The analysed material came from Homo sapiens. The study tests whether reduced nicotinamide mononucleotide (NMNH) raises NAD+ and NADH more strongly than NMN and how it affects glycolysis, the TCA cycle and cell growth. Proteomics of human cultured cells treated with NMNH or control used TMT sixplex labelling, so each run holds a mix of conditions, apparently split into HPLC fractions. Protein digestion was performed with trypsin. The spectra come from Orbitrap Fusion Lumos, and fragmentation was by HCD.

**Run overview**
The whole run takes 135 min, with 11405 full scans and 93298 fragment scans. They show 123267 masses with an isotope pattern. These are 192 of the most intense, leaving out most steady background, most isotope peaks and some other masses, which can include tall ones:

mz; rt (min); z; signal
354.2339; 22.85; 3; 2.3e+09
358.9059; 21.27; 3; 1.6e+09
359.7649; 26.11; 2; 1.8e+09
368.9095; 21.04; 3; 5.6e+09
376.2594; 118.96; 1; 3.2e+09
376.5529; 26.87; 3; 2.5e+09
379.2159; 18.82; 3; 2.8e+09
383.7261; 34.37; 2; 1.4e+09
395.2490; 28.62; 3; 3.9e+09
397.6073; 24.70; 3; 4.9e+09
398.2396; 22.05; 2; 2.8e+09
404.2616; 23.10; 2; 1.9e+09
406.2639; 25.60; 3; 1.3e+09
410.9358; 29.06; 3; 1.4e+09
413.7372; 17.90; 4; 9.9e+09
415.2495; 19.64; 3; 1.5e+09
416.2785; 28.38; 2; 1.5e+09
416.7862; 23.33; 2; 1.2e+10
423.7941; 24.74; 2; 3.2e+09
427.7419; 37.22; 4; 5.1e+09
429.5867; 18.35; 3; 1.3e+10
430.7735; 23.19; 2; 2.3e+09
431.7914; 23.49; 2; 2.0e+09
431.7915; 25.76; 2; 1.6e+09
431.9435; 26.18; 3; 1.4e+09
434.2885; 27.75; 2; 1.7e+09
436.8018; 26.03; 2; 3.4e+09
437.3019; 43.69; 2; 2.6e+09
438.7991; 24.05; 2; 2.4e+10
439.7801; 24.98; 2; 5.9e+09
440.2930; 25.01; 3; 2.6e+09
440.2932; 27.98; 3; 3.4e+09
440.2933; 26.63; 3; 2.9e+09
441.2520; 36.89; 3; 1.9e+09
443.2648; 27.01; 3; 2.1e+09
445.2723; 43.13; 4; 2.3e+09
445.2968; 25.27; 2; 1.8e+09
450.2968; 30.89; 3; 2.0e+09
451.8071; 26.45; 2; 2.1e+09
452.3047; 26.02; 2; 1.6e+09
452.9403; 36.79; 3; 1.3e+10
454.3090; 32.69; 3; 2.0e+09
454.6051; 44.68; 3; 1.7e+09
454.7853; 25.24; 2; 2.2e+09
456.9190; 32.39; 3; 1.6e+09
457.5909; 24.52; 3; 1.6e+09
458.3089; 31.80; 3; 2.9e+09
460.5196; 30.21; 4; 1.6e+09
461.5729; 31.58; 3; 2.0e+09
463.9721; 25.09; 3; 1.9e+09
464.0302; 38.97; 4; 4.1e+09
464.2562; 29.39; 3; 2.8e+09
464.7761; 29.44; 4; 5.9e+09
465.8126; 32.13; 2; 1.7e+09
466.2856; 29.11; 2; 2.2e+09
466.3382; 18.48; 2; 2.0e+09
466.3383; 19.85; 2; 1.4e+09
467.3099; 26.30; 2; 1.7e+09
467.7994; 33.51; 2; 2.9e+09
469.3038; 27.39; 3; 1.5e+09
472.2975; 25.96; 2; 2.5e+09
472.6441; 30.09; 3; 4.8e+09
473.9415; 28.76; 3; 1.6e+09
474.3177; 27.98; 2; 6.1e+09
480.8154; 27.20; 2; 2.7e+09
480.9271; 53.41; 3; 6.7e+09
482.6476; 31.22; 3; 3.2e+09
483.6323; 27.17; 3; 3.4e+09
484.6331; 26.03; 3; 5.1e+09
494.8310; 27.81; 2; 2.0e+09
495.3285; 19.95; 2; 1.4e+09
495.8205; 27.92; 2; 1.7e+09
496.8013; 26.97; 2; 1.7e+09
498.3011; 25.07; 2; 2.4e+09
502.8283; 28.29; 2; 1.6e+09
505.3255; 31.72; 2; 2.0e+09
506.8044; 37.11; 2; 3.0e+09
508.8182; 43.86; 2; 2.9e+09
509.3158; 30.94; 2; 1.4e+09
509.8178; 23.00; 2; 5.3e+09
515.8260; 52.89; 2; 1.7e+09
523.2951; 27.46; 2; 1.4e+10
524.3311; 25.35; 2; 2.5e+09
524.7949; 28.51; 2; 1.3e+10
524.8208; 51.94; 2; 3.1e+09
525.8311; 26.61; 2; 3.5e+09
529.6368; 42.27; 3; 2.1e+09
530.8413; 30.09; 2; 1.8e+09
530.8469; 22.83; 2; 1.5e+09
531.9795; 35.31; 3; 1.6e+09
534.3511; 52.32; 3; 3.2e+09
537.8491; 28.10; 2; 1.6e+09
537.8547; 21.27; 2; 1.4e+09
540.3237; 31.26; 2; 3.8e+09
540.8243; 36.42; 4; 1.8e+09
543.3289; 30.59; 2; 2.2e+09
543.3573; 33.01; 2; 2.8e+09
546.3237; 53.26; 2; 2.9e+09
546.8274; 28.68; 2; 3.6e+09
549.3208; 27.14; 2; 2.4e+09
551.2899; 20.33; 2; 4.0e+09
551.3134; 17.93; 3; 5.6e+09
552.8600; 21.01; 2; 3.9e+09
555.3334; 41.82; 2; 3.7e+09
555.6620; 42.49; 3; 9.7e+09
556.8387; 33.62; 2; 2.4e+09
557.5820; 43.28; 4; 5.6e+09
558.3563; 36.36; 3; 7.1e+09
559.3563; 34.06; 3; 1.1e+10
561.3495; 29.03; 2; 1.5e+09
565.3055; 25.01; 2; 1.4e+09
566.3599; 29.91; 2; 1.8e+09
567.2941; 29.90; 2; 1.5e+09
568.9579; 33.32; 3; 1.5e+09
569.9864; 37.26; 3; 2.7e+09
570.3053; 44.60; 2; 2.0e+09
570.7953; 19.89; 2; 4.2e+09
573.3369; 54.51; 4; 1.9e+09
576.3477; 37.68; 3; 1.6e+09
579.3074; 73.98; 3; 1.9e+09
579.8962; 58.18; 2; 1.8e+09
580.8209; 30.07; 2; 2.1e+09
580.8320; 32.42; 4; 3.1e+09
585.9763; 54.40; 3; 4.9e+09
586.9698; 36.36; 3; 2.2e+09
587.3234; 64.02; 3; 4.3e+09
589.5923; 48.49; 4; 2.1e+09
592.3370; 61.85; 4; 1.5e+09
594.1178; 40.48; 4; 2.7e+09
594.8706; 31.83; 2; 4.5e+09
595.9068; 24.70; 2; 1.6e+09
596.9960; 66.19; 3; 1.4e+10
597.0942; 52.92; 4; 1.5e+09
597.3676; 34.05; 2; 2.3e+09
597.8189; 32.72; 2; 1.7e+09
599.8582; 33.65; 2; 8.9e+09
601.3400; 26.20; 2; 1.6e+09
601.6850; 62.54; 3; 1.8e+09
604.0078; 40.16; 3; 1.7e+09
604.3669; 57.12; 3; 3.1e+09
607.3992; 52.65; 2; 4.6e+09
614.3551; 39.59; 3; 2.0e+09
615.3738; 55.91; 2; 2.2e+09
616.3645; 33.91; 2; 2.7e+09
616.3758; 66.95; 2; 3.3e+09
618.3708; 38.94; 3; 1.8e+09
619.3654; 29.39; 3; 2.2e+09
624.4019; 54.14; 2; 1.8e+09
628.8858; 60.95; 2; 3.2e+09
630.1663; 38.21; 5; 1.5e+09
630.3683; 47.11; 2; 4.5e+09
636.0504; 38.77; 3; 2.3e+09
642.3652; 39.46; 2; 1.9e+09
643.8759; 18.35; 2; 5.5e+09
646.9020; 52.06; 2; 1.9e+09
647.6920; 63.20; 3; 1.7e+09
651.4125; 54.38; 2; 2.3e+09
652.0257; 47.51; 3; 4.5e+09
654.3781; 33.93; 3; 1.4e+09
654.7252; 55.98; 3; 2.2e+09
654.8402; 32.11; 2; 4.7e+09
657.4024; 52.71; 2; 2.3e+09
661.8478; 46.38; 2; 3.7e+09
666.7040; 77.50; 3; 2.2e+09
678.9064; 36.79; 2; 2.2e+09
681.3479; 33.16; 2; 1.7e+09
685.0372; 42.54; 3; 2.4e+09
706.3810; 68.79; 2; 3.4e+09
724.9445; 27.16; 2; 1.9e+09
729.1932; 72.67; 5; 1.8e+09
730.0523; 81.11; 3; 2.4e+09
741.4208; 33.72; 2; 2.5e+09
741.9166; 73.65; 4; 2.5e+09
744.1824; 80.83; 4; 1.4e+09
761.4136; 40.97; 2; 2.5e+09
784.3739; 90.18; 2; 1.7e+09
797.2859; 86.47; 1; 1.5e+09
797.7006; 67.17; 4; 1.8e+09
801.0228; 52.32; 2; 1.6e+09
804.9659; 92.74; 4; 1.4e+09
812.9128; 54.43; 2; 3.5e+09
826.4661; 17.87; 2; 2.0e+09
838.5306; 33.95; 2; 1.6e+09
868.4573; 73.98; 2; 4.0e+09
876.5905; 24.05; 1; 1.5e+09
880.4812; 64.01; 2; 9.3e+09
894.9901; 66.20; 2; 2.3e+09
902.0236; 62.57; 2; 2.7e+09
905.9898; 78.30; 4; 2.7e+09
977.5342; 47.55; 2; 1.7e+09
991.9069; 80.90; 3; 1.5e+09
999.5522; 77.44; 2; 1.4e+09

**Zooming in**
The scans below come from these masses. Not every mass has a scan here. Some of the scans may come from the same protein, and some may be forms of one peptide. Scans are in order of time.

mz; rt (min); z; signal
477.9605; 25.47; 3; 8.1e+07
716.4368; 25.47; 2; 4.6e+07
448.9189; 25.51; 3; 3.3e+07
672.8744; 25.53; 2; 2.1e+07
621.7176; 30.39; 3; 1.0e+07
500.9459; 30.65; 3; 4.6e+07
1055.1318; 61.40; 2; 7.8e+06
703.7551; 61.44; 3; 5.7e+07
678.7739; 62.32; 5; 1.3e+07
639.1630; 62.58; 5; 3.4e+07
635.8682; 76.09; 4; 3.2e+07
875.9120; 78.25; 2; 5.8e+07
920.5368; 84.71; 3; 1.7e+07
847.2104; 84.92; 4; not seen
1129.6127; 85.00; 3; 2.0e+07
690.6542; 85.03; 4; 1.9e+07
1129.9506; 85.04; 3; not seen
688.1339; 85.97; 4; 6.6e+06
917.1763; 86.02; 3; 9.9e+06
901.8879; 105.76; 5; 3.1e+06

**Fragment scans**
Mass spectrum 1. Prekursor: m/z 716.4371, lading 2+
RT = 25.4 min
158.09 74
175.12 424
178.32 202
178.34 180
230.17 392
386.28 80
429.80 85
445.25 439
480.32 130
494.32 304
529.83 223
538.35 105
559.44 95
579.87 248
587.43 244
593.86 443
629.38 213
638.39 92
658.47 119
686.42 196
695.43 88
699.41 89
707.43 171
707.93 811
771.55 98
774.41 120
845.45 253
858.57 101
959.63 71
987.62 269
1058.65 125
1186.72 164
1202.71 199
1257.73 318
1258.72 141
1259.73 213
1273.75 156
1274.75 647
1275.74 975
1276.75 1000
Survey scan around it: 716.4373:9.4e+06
Candidates, best first:
  (tmt)-K(tmt)ALSEAQAR (0.99)
Ion assignments: 158.09 y(1)-NH3 | 175.12 y(1) | 230.17 intact tag | 429.80 b(4)^2+ | 445.25 y(4) | 494.32 b(5)^2+ | 529.83 b(6)^2+ | 559.44 a(1) | 587.43 b(1) | 593.86 b(7)^2+ | 629.38 b(8)^2+ | 658.47 b(2) | 707.43 p-H2O^2+ | 707.93 p-NH3^2+ | 771.55 b(3) | 774.41 y(7) | 845.45 y(8) | 858.57 b(4) | 959.63 a(5) | 987.62 b(5) | 1058.65 b(6) | 1186.72 b(7)

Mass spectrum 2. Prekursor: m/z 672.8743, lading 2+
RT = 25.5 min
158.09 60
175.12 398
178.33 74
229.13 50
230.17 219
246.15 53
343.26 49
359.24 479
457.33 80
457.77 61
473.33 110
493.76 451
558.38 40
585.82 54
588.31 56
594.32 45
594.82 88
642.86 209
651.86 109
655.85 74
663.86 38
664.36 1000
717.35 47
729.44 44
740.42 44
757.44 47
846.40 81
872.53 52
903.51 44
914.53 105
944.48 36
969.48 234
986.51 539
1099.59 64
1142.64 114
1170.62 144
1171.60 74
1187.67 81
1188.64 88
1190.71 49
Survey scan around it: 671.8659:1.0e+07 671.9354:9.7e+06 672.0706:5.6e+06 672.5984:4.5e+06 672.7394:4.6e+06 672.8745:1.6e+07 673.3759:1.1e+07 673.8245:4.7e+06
Candidates, best first:
  (tmt)-LREENDIAR (0.99)
Ion assignments: 158.09 y(1)-NH3 | 175.12 y(1) | 229.13 y(2)-NH3 | 230.17 intact tag | 246.15 y(2) | 343.26 b(1) | 359.24 y(3) | 493.76 b(6)^2+ | 585.82 b(8)^2+ | 588.31 y(5) | 663.86 p-H2O^2+ | 664.36 p-NH3^2+ | 717.35 y(6) | 740.42 b(4)-NH3 | 757.44 b(4) | 846.40 y(7) | 969.48 b(6)-NH3 | 986.51 b(6) | 1099.59 b(7) | 1142.64 a(8) | 1170.62 b(8)

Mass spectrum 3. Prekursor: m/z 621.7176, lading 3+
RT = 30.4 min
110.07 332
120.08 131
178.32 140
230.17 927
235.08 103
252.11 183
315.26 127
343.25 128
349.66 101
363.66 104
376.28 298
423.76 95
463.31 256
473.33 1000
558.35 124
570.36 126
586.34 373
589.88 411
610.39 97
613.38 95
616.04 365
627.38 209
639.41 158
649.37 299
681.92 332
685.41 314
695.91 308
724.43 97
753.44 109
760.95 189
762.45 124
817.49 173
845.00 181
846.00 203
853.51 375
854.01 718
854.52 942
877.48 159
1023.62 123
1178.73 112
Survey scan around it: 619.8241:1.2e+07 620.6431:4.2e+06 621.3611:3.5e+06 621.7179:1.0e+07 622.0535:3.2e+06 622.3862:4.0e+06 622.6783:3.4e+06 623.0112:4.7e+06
Candidates, best first:
  (tmt)-LNEVPK(tmt)NHPK(tmt) (0.99)
Ion assignments: 110.07 immonium H | 230.17 intact tag | 252.11 NH internal | 315.26 a(1) | 343.25 b(1) | 376.28 y(1) | 473.33 y(2) | 558.35 a(3) | 586.34 b(3) | 589.88 y(6)^2+ | 610.39 y(3) | 616.04 p-NH3^3+ | 627.38 b(7)^2+ | 639.41 y(7)^2+ | 685.41 b(4) | 695.91 b(8)^2+ | 724.43 y(4) | 760.95 y(9)^2+ | 1178.73 y(6)

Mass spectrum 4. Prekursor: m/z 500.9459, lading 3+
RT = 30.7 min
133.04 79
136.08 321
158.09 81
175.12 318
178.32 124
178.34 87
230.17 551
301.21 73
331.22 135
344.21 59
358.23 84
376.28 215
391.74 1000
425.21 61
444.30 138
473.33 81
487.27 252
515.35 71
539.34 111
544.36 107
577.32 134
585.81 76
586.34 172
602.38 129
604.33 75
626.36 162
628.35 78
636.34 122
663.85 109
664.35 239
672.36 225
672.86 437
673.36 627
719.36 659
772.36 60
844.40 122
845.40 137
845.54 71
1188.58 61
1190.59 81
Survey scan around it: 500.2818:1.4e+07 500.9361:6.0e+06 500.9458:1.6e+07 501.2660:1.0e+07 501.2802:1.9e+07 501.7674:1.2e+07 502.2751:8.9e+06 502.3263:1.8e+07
Candidates, best first:
  (tmt)-TLC(cam)DYSK(tmt)R (0.99)
Ion assignments: 133.04 immonium C(cam) | 136.08 immonium Y | 158.09 y(1)-NH3 | 175.12 y(1) | 230.17 intact tag | 301.21 y(3)-H2O^2+ | 331.22 b(1) | 391.74 y(4)^2+ | 444.30 b(2) | 515.35 y(2)-NH3 | 585.81 y(7)^2+ | 602.38 y(3)-NH3 | 604.33 b(3) | 719.36 b(4)

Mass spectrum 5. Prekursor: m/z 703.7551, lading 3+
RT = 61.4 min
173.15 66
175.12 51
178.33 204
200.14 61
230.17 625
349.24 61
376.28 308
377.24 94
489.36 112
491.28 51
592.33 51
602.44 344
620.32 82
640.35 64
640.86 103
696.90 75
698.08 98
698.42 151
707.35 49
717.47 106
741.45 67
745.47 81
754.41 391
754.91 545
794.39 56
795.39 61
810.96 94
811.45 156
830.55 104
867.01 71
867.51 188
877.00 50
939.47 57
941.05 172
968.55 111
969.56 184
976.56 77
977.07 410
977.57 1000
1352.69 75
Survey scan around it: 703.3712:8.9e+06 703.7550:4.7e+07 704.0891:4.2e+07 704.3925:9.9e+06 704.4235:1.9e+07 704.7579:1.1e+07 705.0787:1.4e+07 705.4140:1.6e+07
Candidates, best first:
  (tmt)-FNESSQK(tmt)LDLLK(tmt) (0.99)
Ion assignments: 230.17 intact tag | 349.24 a(1) | 376.28 y(1) | 377.24 b(1) | 489.36 y(2) | 491.28 b(2) | 592.33 a(3) | 602.44 y(3) | 620.32 b(3) | 640.35 b(7)^2+ | 696.90 b(8)^2+ | 698.08 p-NH3^3+ | 698.42 p-NH3^3+ isotope | 707.35 b(4) | 717.47 y(4) | 745.47 y(9)^2+ | 754.41 b(9)^2+ | 754.91 b(9)^2+ isotope | 794.39 b(5) | 810.96 b(10)^2+ | 830.55 y(5) | 867.01 y(11)^2+ | 867.51 b(11)^2+

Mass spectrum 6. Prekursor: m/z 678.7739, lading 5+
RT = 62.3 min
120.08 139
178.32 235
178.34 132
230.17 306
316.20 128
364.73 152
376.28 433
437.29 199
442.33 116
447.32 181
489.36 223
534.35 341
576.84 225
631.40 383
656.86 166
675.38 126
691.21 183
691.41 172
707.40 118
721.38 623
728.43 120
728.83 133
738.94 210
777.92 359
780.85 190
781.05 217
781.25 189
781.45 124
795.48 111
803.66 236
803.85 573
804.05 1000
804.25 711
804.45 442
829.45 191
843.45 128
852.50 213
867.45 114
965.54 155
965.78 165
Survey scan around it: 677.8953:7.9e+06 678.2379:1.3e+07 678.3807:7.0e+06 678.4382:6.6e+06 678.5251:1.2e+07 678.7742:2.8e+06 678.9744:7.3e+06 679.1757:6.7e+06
Candidates, best first:
  (tmt)-TK(tmt)EYTAC(cam)ELMNIYK(tmt)TDNHLK(tmt) selected as M+1 (0.90)
Ion assignments: 230.17 intact tag | 376.28 y(1) | 489.36 y(2) | 576.84 b(6)^2+ | 656.86 b(7)^2+ | 721.38 b(8)^2+ | 738.94 y(8)^2+ | 777.92 b(9)^2+ | 795.48 y(9)^2+ | 843.45 b(10)^2+ | 852.50 y(10)^2+

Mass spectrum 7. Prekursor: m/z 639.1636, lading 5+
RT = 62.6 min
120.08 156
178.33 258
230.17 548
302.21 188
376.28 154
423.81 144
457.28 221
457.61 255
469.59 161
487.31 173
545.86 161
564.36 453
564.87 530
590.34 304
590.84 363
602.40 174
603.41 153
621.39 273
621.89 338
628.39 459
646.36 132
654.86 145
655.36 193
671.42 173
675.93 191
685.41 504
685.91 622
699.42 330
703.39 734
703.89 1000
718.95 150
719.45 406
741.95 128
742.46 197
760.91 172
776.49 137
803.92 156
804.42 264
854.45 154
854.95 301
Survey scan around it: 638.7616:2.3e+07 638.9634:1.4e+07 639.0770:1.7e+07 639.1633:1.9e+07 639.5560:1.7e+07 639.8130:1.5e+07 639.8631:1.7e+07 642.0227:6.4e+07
Candidates, best first:
  (tmt)-LIGDAAK(tmt)NQVAM(ox)NPTNTIFDAK(tmt)R (0.90)
Ion assignments: 120.08 immonium F | 230.17 intact tag | 302.21 y(3)^2+ | 564.36 b(7)^2+ | 564.87 b(7)^2+ isotope | 603.41 y(3) | 621.39 b(8)^2+ | 621.89 b(8)^2+ isotope | 628.39 b(4) | 685.41 b(9)^2+ | 685.91 b(9)^2+ isotope | 699.42 b(5)

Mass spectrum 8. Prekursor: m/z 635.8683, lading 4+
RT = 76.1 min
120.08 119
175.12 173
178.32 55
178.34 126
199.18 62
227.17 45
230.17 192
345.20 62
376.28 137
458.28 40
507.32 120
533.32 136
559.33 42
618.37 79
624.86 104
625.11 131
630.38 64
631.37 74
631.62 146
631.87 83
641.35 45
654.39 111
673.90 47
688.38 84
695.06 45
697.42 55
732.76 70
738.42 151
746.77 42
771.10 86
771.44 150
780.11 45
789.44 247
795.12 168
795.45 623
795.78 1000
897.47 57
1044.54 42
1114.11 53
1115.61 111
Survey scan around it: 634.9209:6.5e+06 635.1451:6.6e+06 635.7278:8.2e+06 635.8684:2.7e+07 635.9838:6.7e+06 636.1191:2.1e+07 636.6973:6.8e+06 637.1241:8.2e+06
Candidates, best first:
  (tmt)-DLTETLK(tmt)SELSGK(tmt)FER (0.99)
Ion assignments: 120.08 immonium F | 175.12 y(1) | 230.17 intact tag | 345.20 b(1) | 458.28 b(2) | 533.32 y(7)^2+ | 559.33 b(3) | 618.37 y(12)^3+ | 630.38 b(7)^2+ | 631.37 p-H2O^4+ | 631.62 p-NH3^4+ | 631.87 p-NH3^4+ isotope | 641.35 y(9)^2+ | 673.90 b(8)^2+ | 688.38 b(4) | 695.06 y(14)^3+ | 697.42 b(13)^3+ | 732.76 y(15)^3+ | 738.42 b(9)^2+ | 789.44 b(15)^3+

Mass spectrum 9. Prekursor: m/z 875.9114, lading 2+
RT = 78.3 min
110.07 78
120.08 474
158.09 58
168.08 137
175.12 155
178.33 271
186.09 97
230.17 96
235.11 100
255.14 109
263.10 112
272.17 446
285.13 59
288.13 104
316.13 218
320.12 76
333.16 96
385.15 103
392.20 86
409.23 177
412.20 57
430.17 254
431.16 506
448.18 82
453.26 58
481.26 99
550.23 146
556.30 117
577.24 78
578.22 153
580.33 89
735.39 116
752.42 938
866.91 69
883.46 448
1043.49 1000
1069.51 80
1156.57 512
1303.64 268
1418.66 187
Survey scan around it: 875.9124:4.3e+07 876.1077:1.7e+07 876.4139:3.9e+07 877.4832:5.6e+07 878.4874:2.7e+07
Candidates, best first:
  QGFDFLC(cam)MPVFHPR (0.99)
Ion assignments: 110.07 immonium H | 120.08 immonium F | 158.09 a(2) | 168.08 b(2)-H2O | 175.12 y(1) | 186.09 b(2) | 235.11 FD-CO internal | 255.14 y(2)-NH3 | 263.10 FD internal | 272.17 y(2) | 285.13 FH internal | 316.13 b(3)-NH3 | 320.12 GFD internal | 333.16 b(3) | 392.20 y(3)-NH3 | 409.23 y(3) | 430.17 b(4)-H2O | 431.16 b(4)-NH3 | 448.18 b(4) | 481.26 PVFH internal | 556.30 y(4) | 577.24 b(5)-H2O | 578.22 b(5)-NH3 | 735.39 y(6)-NH3 | 752.42 y(6) | 866.91 p-H2O^2+ | 883.46 y(7) | 1043.49 y(8) | 1156.57 y(9) | 1303.64 y(10) | 1418.66 y(11)

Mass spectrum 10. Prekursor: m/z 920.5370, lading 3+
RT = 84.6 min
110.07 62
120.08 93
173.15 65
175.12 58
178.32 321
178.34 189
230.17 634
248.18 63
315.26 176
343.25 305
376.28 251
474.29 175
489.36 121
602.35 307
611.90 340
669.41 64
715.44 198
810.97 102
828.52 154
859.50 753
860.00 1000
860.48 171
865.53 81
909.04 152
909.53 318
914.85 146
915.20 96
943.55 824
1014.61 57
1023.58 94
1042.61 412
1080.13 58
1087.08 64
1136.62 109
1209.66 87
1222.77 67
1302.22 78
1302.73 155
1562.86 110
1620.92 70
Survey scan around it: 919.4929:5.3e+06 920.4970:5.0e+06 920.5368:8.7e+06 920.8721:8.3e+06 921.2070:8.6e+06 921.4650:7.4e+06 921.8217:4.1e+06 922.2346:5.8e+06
Candidates, best first:
  (tmt)-IMQLLDVPPGEDK(tmt)GGYVIK(tmt) (0.99)
Ion assignments: 230.17 intact tag | 315.26 a(1) | 343.25 b(1) | 376.28 y(1) | 474.29 b(2) | 489.36 y(2) | 602.35 b(3) | 611.90 y(7)^2+ | 669.41 y(8)^2+ | 715.44 b(4) | 810.97 y(11)^2+ | 828.52 b(5) | 859.50 y(12)^2+ | 860.00 y(12)^2+ isotope | 865.53 y(6) | 909.04 y(13)^2+ | 909.53 y(13)^2+ isotope | 943.55 b(6) | 1042.61 b(7) | 1620.92 y(11)

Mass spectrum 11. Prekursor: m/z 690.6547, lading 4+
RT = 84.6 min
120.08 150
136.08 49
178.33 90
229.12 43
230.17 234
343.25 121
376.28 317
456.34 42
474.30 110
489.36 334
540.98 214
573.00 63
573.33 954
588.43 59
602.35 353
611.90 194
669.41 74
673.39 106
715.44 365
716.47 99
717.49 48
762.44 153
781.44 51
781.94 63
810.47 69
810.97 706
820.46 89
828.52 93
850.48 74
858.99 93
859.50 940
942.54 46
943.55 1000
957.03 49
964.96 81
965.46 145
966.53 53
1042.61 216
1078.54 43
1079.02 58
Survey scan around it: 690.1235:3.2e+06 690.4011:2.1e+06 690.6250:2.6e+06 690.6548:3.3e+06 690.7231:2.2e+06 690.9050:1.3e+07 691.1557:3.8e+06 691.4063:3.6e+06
Same neutral mass as scan 10, at another charge and at about the same time. Shared peaks include that scan's b(6), b(7), y(1), y(2), y(7)^2+, y(8)^2+, y(11)^2+ and y(12)^2+.
Candidates, best first:
  (tmt)-IMQLLDVPPGEDK(tmt)GGYVIK(tmt) (0.99)
Ion assignments: 136.08 immonium Y | 229.12 LD internal | 230.17 intact tag | 343.25 b(1) | 376.28 y(1) | 474.30 b(2) | 489.36 y(2) | 540.98 y(11)^3+ | 573.33 y(12)^3+ | 588.43 y(3) | 602.35 b(3) | 611.90 y(7)^2+ | 669.41 y(8)^2+ | 715.44 b(4) | 762.44 y(10)^2+ | 810.97 y(11)^2+ | 828.52 b(5) | 850.48 y(12)-H2O^2+ | 859.50 y(12)^2+ | 943.55 b(6) | 1042.61 b(7)

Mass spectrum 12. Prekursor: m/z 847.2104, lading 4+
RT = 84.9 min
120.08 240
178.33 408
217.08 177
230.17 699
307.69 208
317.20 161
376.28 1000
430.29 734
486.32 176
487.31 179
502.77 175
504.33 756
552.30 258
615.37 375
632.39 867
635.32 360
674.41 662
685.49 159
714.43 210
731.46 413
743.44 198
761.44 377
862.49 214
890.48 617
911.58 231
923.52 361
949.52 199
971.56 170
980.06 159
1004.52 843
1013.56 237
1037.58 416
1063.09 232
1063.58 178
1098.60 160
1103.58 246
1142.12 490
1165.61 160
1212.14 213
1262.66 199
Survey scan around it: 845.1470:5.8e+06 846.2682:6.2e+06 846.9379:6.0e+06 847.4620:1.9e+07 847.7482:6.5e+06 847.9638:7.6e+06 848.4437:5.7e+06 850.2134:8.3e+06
Candidates, best first:
  (tmt)-SLPFSENVSAVQK(tmt)LDFSDTMVQQK(tmt) (0.99)
Ion assignments: 120.08 immonium F | 217.08 SE internal | 230.17 intact tag | 317.20 b(1) | 376.28 y(1) | 430.29 b(2) | 486.32 y(2)-H2O | 487.31 y(2)-NH3 | 504.33 y(2) | 615.37 y(3)-NH3 | 632.39 y(3) | 674.41 b(4) | 714.43 y(4)-NH3 | 731.46 y(4) | 743.44 b(5)-H2O | 761.44 b(5) | 862.49 y(5) | 890.48 b(6) | 923.52 b(13)^2+ | 949.52 y(12)^2+ | 971.56 b(14)-NH3^2+ | 980.06 b(14)^2+ | 1004.52 b(7) | 1013.56 y(13)^2+ | 1037.58 b(15)^2+ | 1063.09 y(14)^2+ | 1098.60 y(15)^2+ | 1103.58 b(8) | 1142.12 y(16)^2+ | 1165.61 y(8) | 1212.14 b(18)^2+ | 1262.66 b(19)^2+

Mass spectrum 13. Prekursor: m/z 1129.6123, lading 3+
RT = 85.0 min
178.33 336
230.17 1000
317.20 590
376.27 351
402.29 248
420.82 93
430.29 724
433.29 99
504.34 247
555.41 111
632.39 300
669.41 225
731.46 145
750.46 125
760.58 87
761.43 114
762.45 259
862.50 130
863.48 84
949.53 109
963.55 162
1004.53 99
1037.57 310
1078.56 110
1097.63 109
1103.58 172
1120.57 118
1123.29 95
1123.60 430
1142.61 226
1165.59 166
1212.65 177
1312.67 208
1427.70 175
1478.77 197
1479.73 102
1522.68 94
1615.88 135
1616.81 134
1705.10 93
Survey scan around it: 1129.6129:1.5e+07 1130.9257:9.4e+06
Candidates, best first:
  (tmt)-SLPFSENVSAVQK(tmt)LDFSDTMVQQK(tmt) selected as M+1 (0.98)
Ion assignments: 230.17 intact tag | 317.20 b(1) | 376.27 y(1) | 402.29 a(2) | 430.29 b(2) | 504.34 y(2) | 632.39 y(3) | 731.46 y(4) | 761.43 b(5) | 862.50 y(5) | 949.53 y(12)^2+ | 963.55 y(6) | 1004.53 b(7) | 1037.57 b(15)^2+ | 1078.56 y(7) | 1103.58 b(8) | 1123.29 p-H2O^3+ | 1123.60 p-NH3^3+ | 1165.59 y(8) | 1312.67 y(9) | 1427.70 y(10) | 1478.77 y(22)^2+

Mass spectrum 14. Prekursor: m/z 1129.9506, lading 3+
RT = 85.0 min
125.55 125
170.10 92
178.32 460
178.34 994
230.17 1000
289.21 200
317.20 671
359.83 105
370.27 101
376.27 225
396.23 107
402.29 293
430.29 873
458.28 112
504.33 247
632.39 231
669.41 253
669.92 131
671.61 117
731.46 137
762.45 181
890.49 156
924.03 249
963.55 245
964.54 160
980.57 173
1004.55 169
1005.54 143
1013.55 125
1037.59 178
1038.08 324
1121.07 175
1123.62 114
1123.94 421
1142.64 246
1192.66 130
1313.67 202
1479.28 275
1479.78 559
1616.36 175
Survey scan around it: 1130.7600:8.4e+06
Candidates, best first:
  (tmt)-SLPFSENVSAVQK(tmt)LDFSDTMVQQK(tmt) selected as M+2 (0.80)
  (tmt)-SLPFSEN(deam)VSAVQK(tmt)LDFSDTMVQQK(tmt) selected as M+1 (0.10)
The 1 Da shift has two readings: isotope or deamidation.
Ion assignments, assuming the first: 230.17 intact tag | 289.21 a(1) | 317.20 b(1) | 376.27 y(1) | 402.29 a(2) | 430.29 b(2) | 504.33 y(2) | 632.39 y(3) | 731.46 y(4) | 890.49 b(6) | 963.55 y(6) | 1004.55 y(13)-H2O^2+ | 1013.55 y(13)^2+ | 1037.59 b(15)^2+ | 1123.62 p-NH3^3+

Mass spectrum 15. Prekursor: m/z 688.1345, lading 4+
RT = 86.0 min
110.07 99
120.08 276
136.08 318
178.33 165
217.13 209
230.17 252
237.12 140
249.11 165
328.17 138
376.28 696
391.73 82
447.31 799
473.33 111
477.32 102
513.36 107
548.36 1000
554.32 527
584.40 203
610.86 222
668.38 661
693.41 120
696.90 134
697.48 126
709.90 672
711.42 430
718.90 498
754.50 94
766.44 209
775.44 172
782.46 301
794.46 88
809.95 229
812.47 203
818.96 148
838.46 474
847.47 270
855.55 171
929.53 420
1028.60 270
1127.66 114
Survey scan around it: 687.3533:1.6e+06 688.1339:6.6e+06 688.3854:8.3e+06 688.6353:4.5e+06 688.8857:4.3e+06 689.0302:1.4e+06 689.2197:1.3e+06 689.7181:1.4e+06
Candidates, best first:
  (tmt)-ALVAIGTHDLDTLSGPFTYTAK(tmt) (0.99)
Ion assignments: 110.07 immonium H | 120.08 immonium F | 136.08 immonium Y | 230.17 intact tag | 376.28 y(1) | 447.31 y(2) | 513.36 b(3) | 548.36 y(3) | 554.32 b(9)^2+ | 584.40 b(4) | 610.86 b(10)^2+ | 668.38 b(11)^2+ | 693.41 y(4)-H2O | 697.48 b(5) | 709.90 b(12)-H2O^2+ | 711.42 y(4) | 718.90 b(12)^2+ | 754.50 b(6) | 766.44 b(13)-H2O^2+ | 775.44 b(13)^2+ | 794.46 y(5)-H2O | 809.95 b(14)-H2O^2+ | 812.47 y(5) | 818.96 b(14)^2+ | 838.46 b(15)-H2O^2+ | 847.47 b(15)^2+ | 855.55 b(7)

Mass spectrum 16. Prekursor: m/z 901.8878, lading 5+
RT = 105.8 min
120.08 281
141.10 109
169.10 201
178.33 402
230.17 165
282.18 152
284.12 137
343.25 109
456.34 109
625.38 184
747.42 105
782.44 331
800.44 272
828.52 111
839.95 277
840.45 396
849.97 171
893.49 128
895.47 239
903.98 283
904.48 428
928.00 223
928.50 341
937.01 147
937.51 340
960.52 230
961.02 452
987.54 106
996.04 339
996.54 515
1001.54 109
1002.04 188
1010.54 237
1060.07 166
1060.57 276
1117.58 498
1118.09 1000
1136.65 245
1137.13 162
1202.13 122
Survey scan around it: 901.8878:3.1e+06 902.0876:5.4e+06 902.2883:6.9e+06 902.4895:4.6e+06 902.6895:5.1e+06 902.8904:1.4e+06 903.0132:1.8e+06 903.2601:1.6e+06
Candidates, best first:
  (tmt)-ILVC(cam)LLQGSRDDVSSFVDPALALQDAQDLYAAGEK(tmt)IR (0.90)
Ion assignments: 120.08 immonium F | 141.10 PA-CO internal | 169.10 PA internal | 230.17 intact tag | 282.18 PAL internal | 284.12 DPA internal | 343.25 b(1) | 456.34 b(2) | 625.38 y(9)^2+ | 782.44 y(12)^2+ | 800.44 b(12)^2+ | 828.52 b(5) | 839.95 y(13)^2+ | 840.45 y(13)^2+ isotope | 849.97 b(13)^2+ | 893.49 b(14)^2+ | 895.47 y(14)-NH3^2+ | 903.98 y(14)^2+ | 904.48 y(14)^2+ isotope | 928.00 b(15)-H2O^2+ | 928.50 b(15)-NH3^2+ | 937.01 b(15)^2+ | 960.52 y(15)^2+ | 961.02 y(15)^2+ isotope | 996.04 y(16)^2+ | 996.54 y(16)^2+ isotope | 1001.54 b(16)-H2O^2+ | 1002.04 b(16)-H2O^2+ isotope | 1010.54 b(16)^2+ | 1060.07 b(17)^2+ | 1060.57 b(17)^2+ isotope | 1117.58 b(18)^2+ | 1118.09 b(18)^2+ isotope

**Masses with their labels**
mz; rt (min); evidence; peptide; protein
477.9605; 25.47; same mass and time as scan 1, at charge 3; (tmt)-K(tmt)ALSEAQAR; PKN2
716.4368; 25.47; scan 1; (tmt)-K(tmt)ALSEAQAR; PKN2
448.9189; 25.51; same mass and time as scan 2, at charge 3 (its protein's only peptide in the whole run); (tmt)-LREENDIAR; CEP55 (rests on one peptide)
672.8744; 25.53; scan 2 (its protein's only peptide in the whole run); (tmt)-LREENDIAR; CEP55 (rests on one peptide)
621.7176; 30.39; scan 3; (tmt)-LNEVPK(tmt)NHPK(tmt); PKN2
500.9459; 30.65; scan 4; (tmt)-TLC(cam)DYSK(tmt)R; PRMT5
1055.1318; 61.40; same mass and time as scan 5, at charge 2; (tmt)-FNESSQK(tmt)LDLLK(tmt); PKN2
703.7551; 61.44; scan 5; (tmt)-FNESSQK(tmt)LDLLK(tmt); PKN2
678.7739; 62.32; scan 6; (tmt)-TK(tmt)EYTAC(cam)ELMNIYK(tmt)TDNHLK(tmt) selected as M+1; FARSB
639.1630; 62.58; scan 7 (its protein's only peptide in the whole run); (tmt)-LIGDAAK(tmt)NQVAM(ox)NPTNTIFDAK(tmt)R; HSPA2 (rests on one peptide)
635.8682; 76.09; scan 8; (tmt)-DLTETLK(tmt)SELSGK(tmt)FER; ANXA8L1 (or a close relative)
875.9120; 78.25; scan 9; QGFDFLC(cam)MPVFHPR; PRMT5
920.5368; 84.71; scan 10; (tmt)-IMQLLDVPPGEDK(tmt)GGYVIK(tmt); FARSB
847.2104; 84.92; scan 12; (tmt)-SLPFSENVSAVQK(tmt)LDFSDTMVQQK(tmt); PKN2
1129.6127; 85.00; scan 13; (tmt)-SLPFSENVSAVQK(tmt)LDFSDTMVQQK(tmt) selected as M+1; PKN2
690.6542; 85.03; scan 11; (tmt)-IMQLLDVPPGEDK(tmt)GGYVIK(tmt); FARSB
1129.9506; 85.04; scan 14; (tmt)-SLPFSENVSAVQK(tmt)LDFSDTMVQQK(tmt) selected as M+2 (uncertain); PKN2
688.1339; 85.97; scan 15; (tmt)-ALVAIGTHDLDTLSGPFTYTAK(tmt); FARSB
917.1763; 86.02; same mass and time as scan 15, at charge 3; (tmt)-ALVAIGTHDLDTLSGPFTYTAK(tmt); FARSB
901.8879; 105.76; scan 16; (tmt)-ILVC(cam)LLQGSRDDVSSFVDPALALQDAQDLYAAGEK(tmt)IR; ANXA8L1

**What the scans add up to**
- Scans 1, 3, 5, 12, 13 and 14: 4 peptides of Serine/threonine-protein kinase N2 (PKN2, Q16513). These scans cover residues 21-44, 252-272 and 279-288 of its 984 residues.
- Scans 4 and 9: 2 peptides of Protein arginine N-methyltransferase 5 (PRMT5, O14744). These scans cover residues 36-49 and 194-201 of its 637 residues.
- Scans 6, 10, 11 and 15: 3 peptides of Phenylalanine--tRNA ligase beta subunit (FARSB, Q9NSD9). These scans cover residues 155-176, 189-208 and 518-536 of its 589 residues.
- Scans 8 and 16: 2 peptides of Annexin A8-like protein 1 (ANXA8L1, Q5VT79). These scans cover residues 70-85 and 158-194 of its 327 residues. 1 of the peptides could also come from a close relative.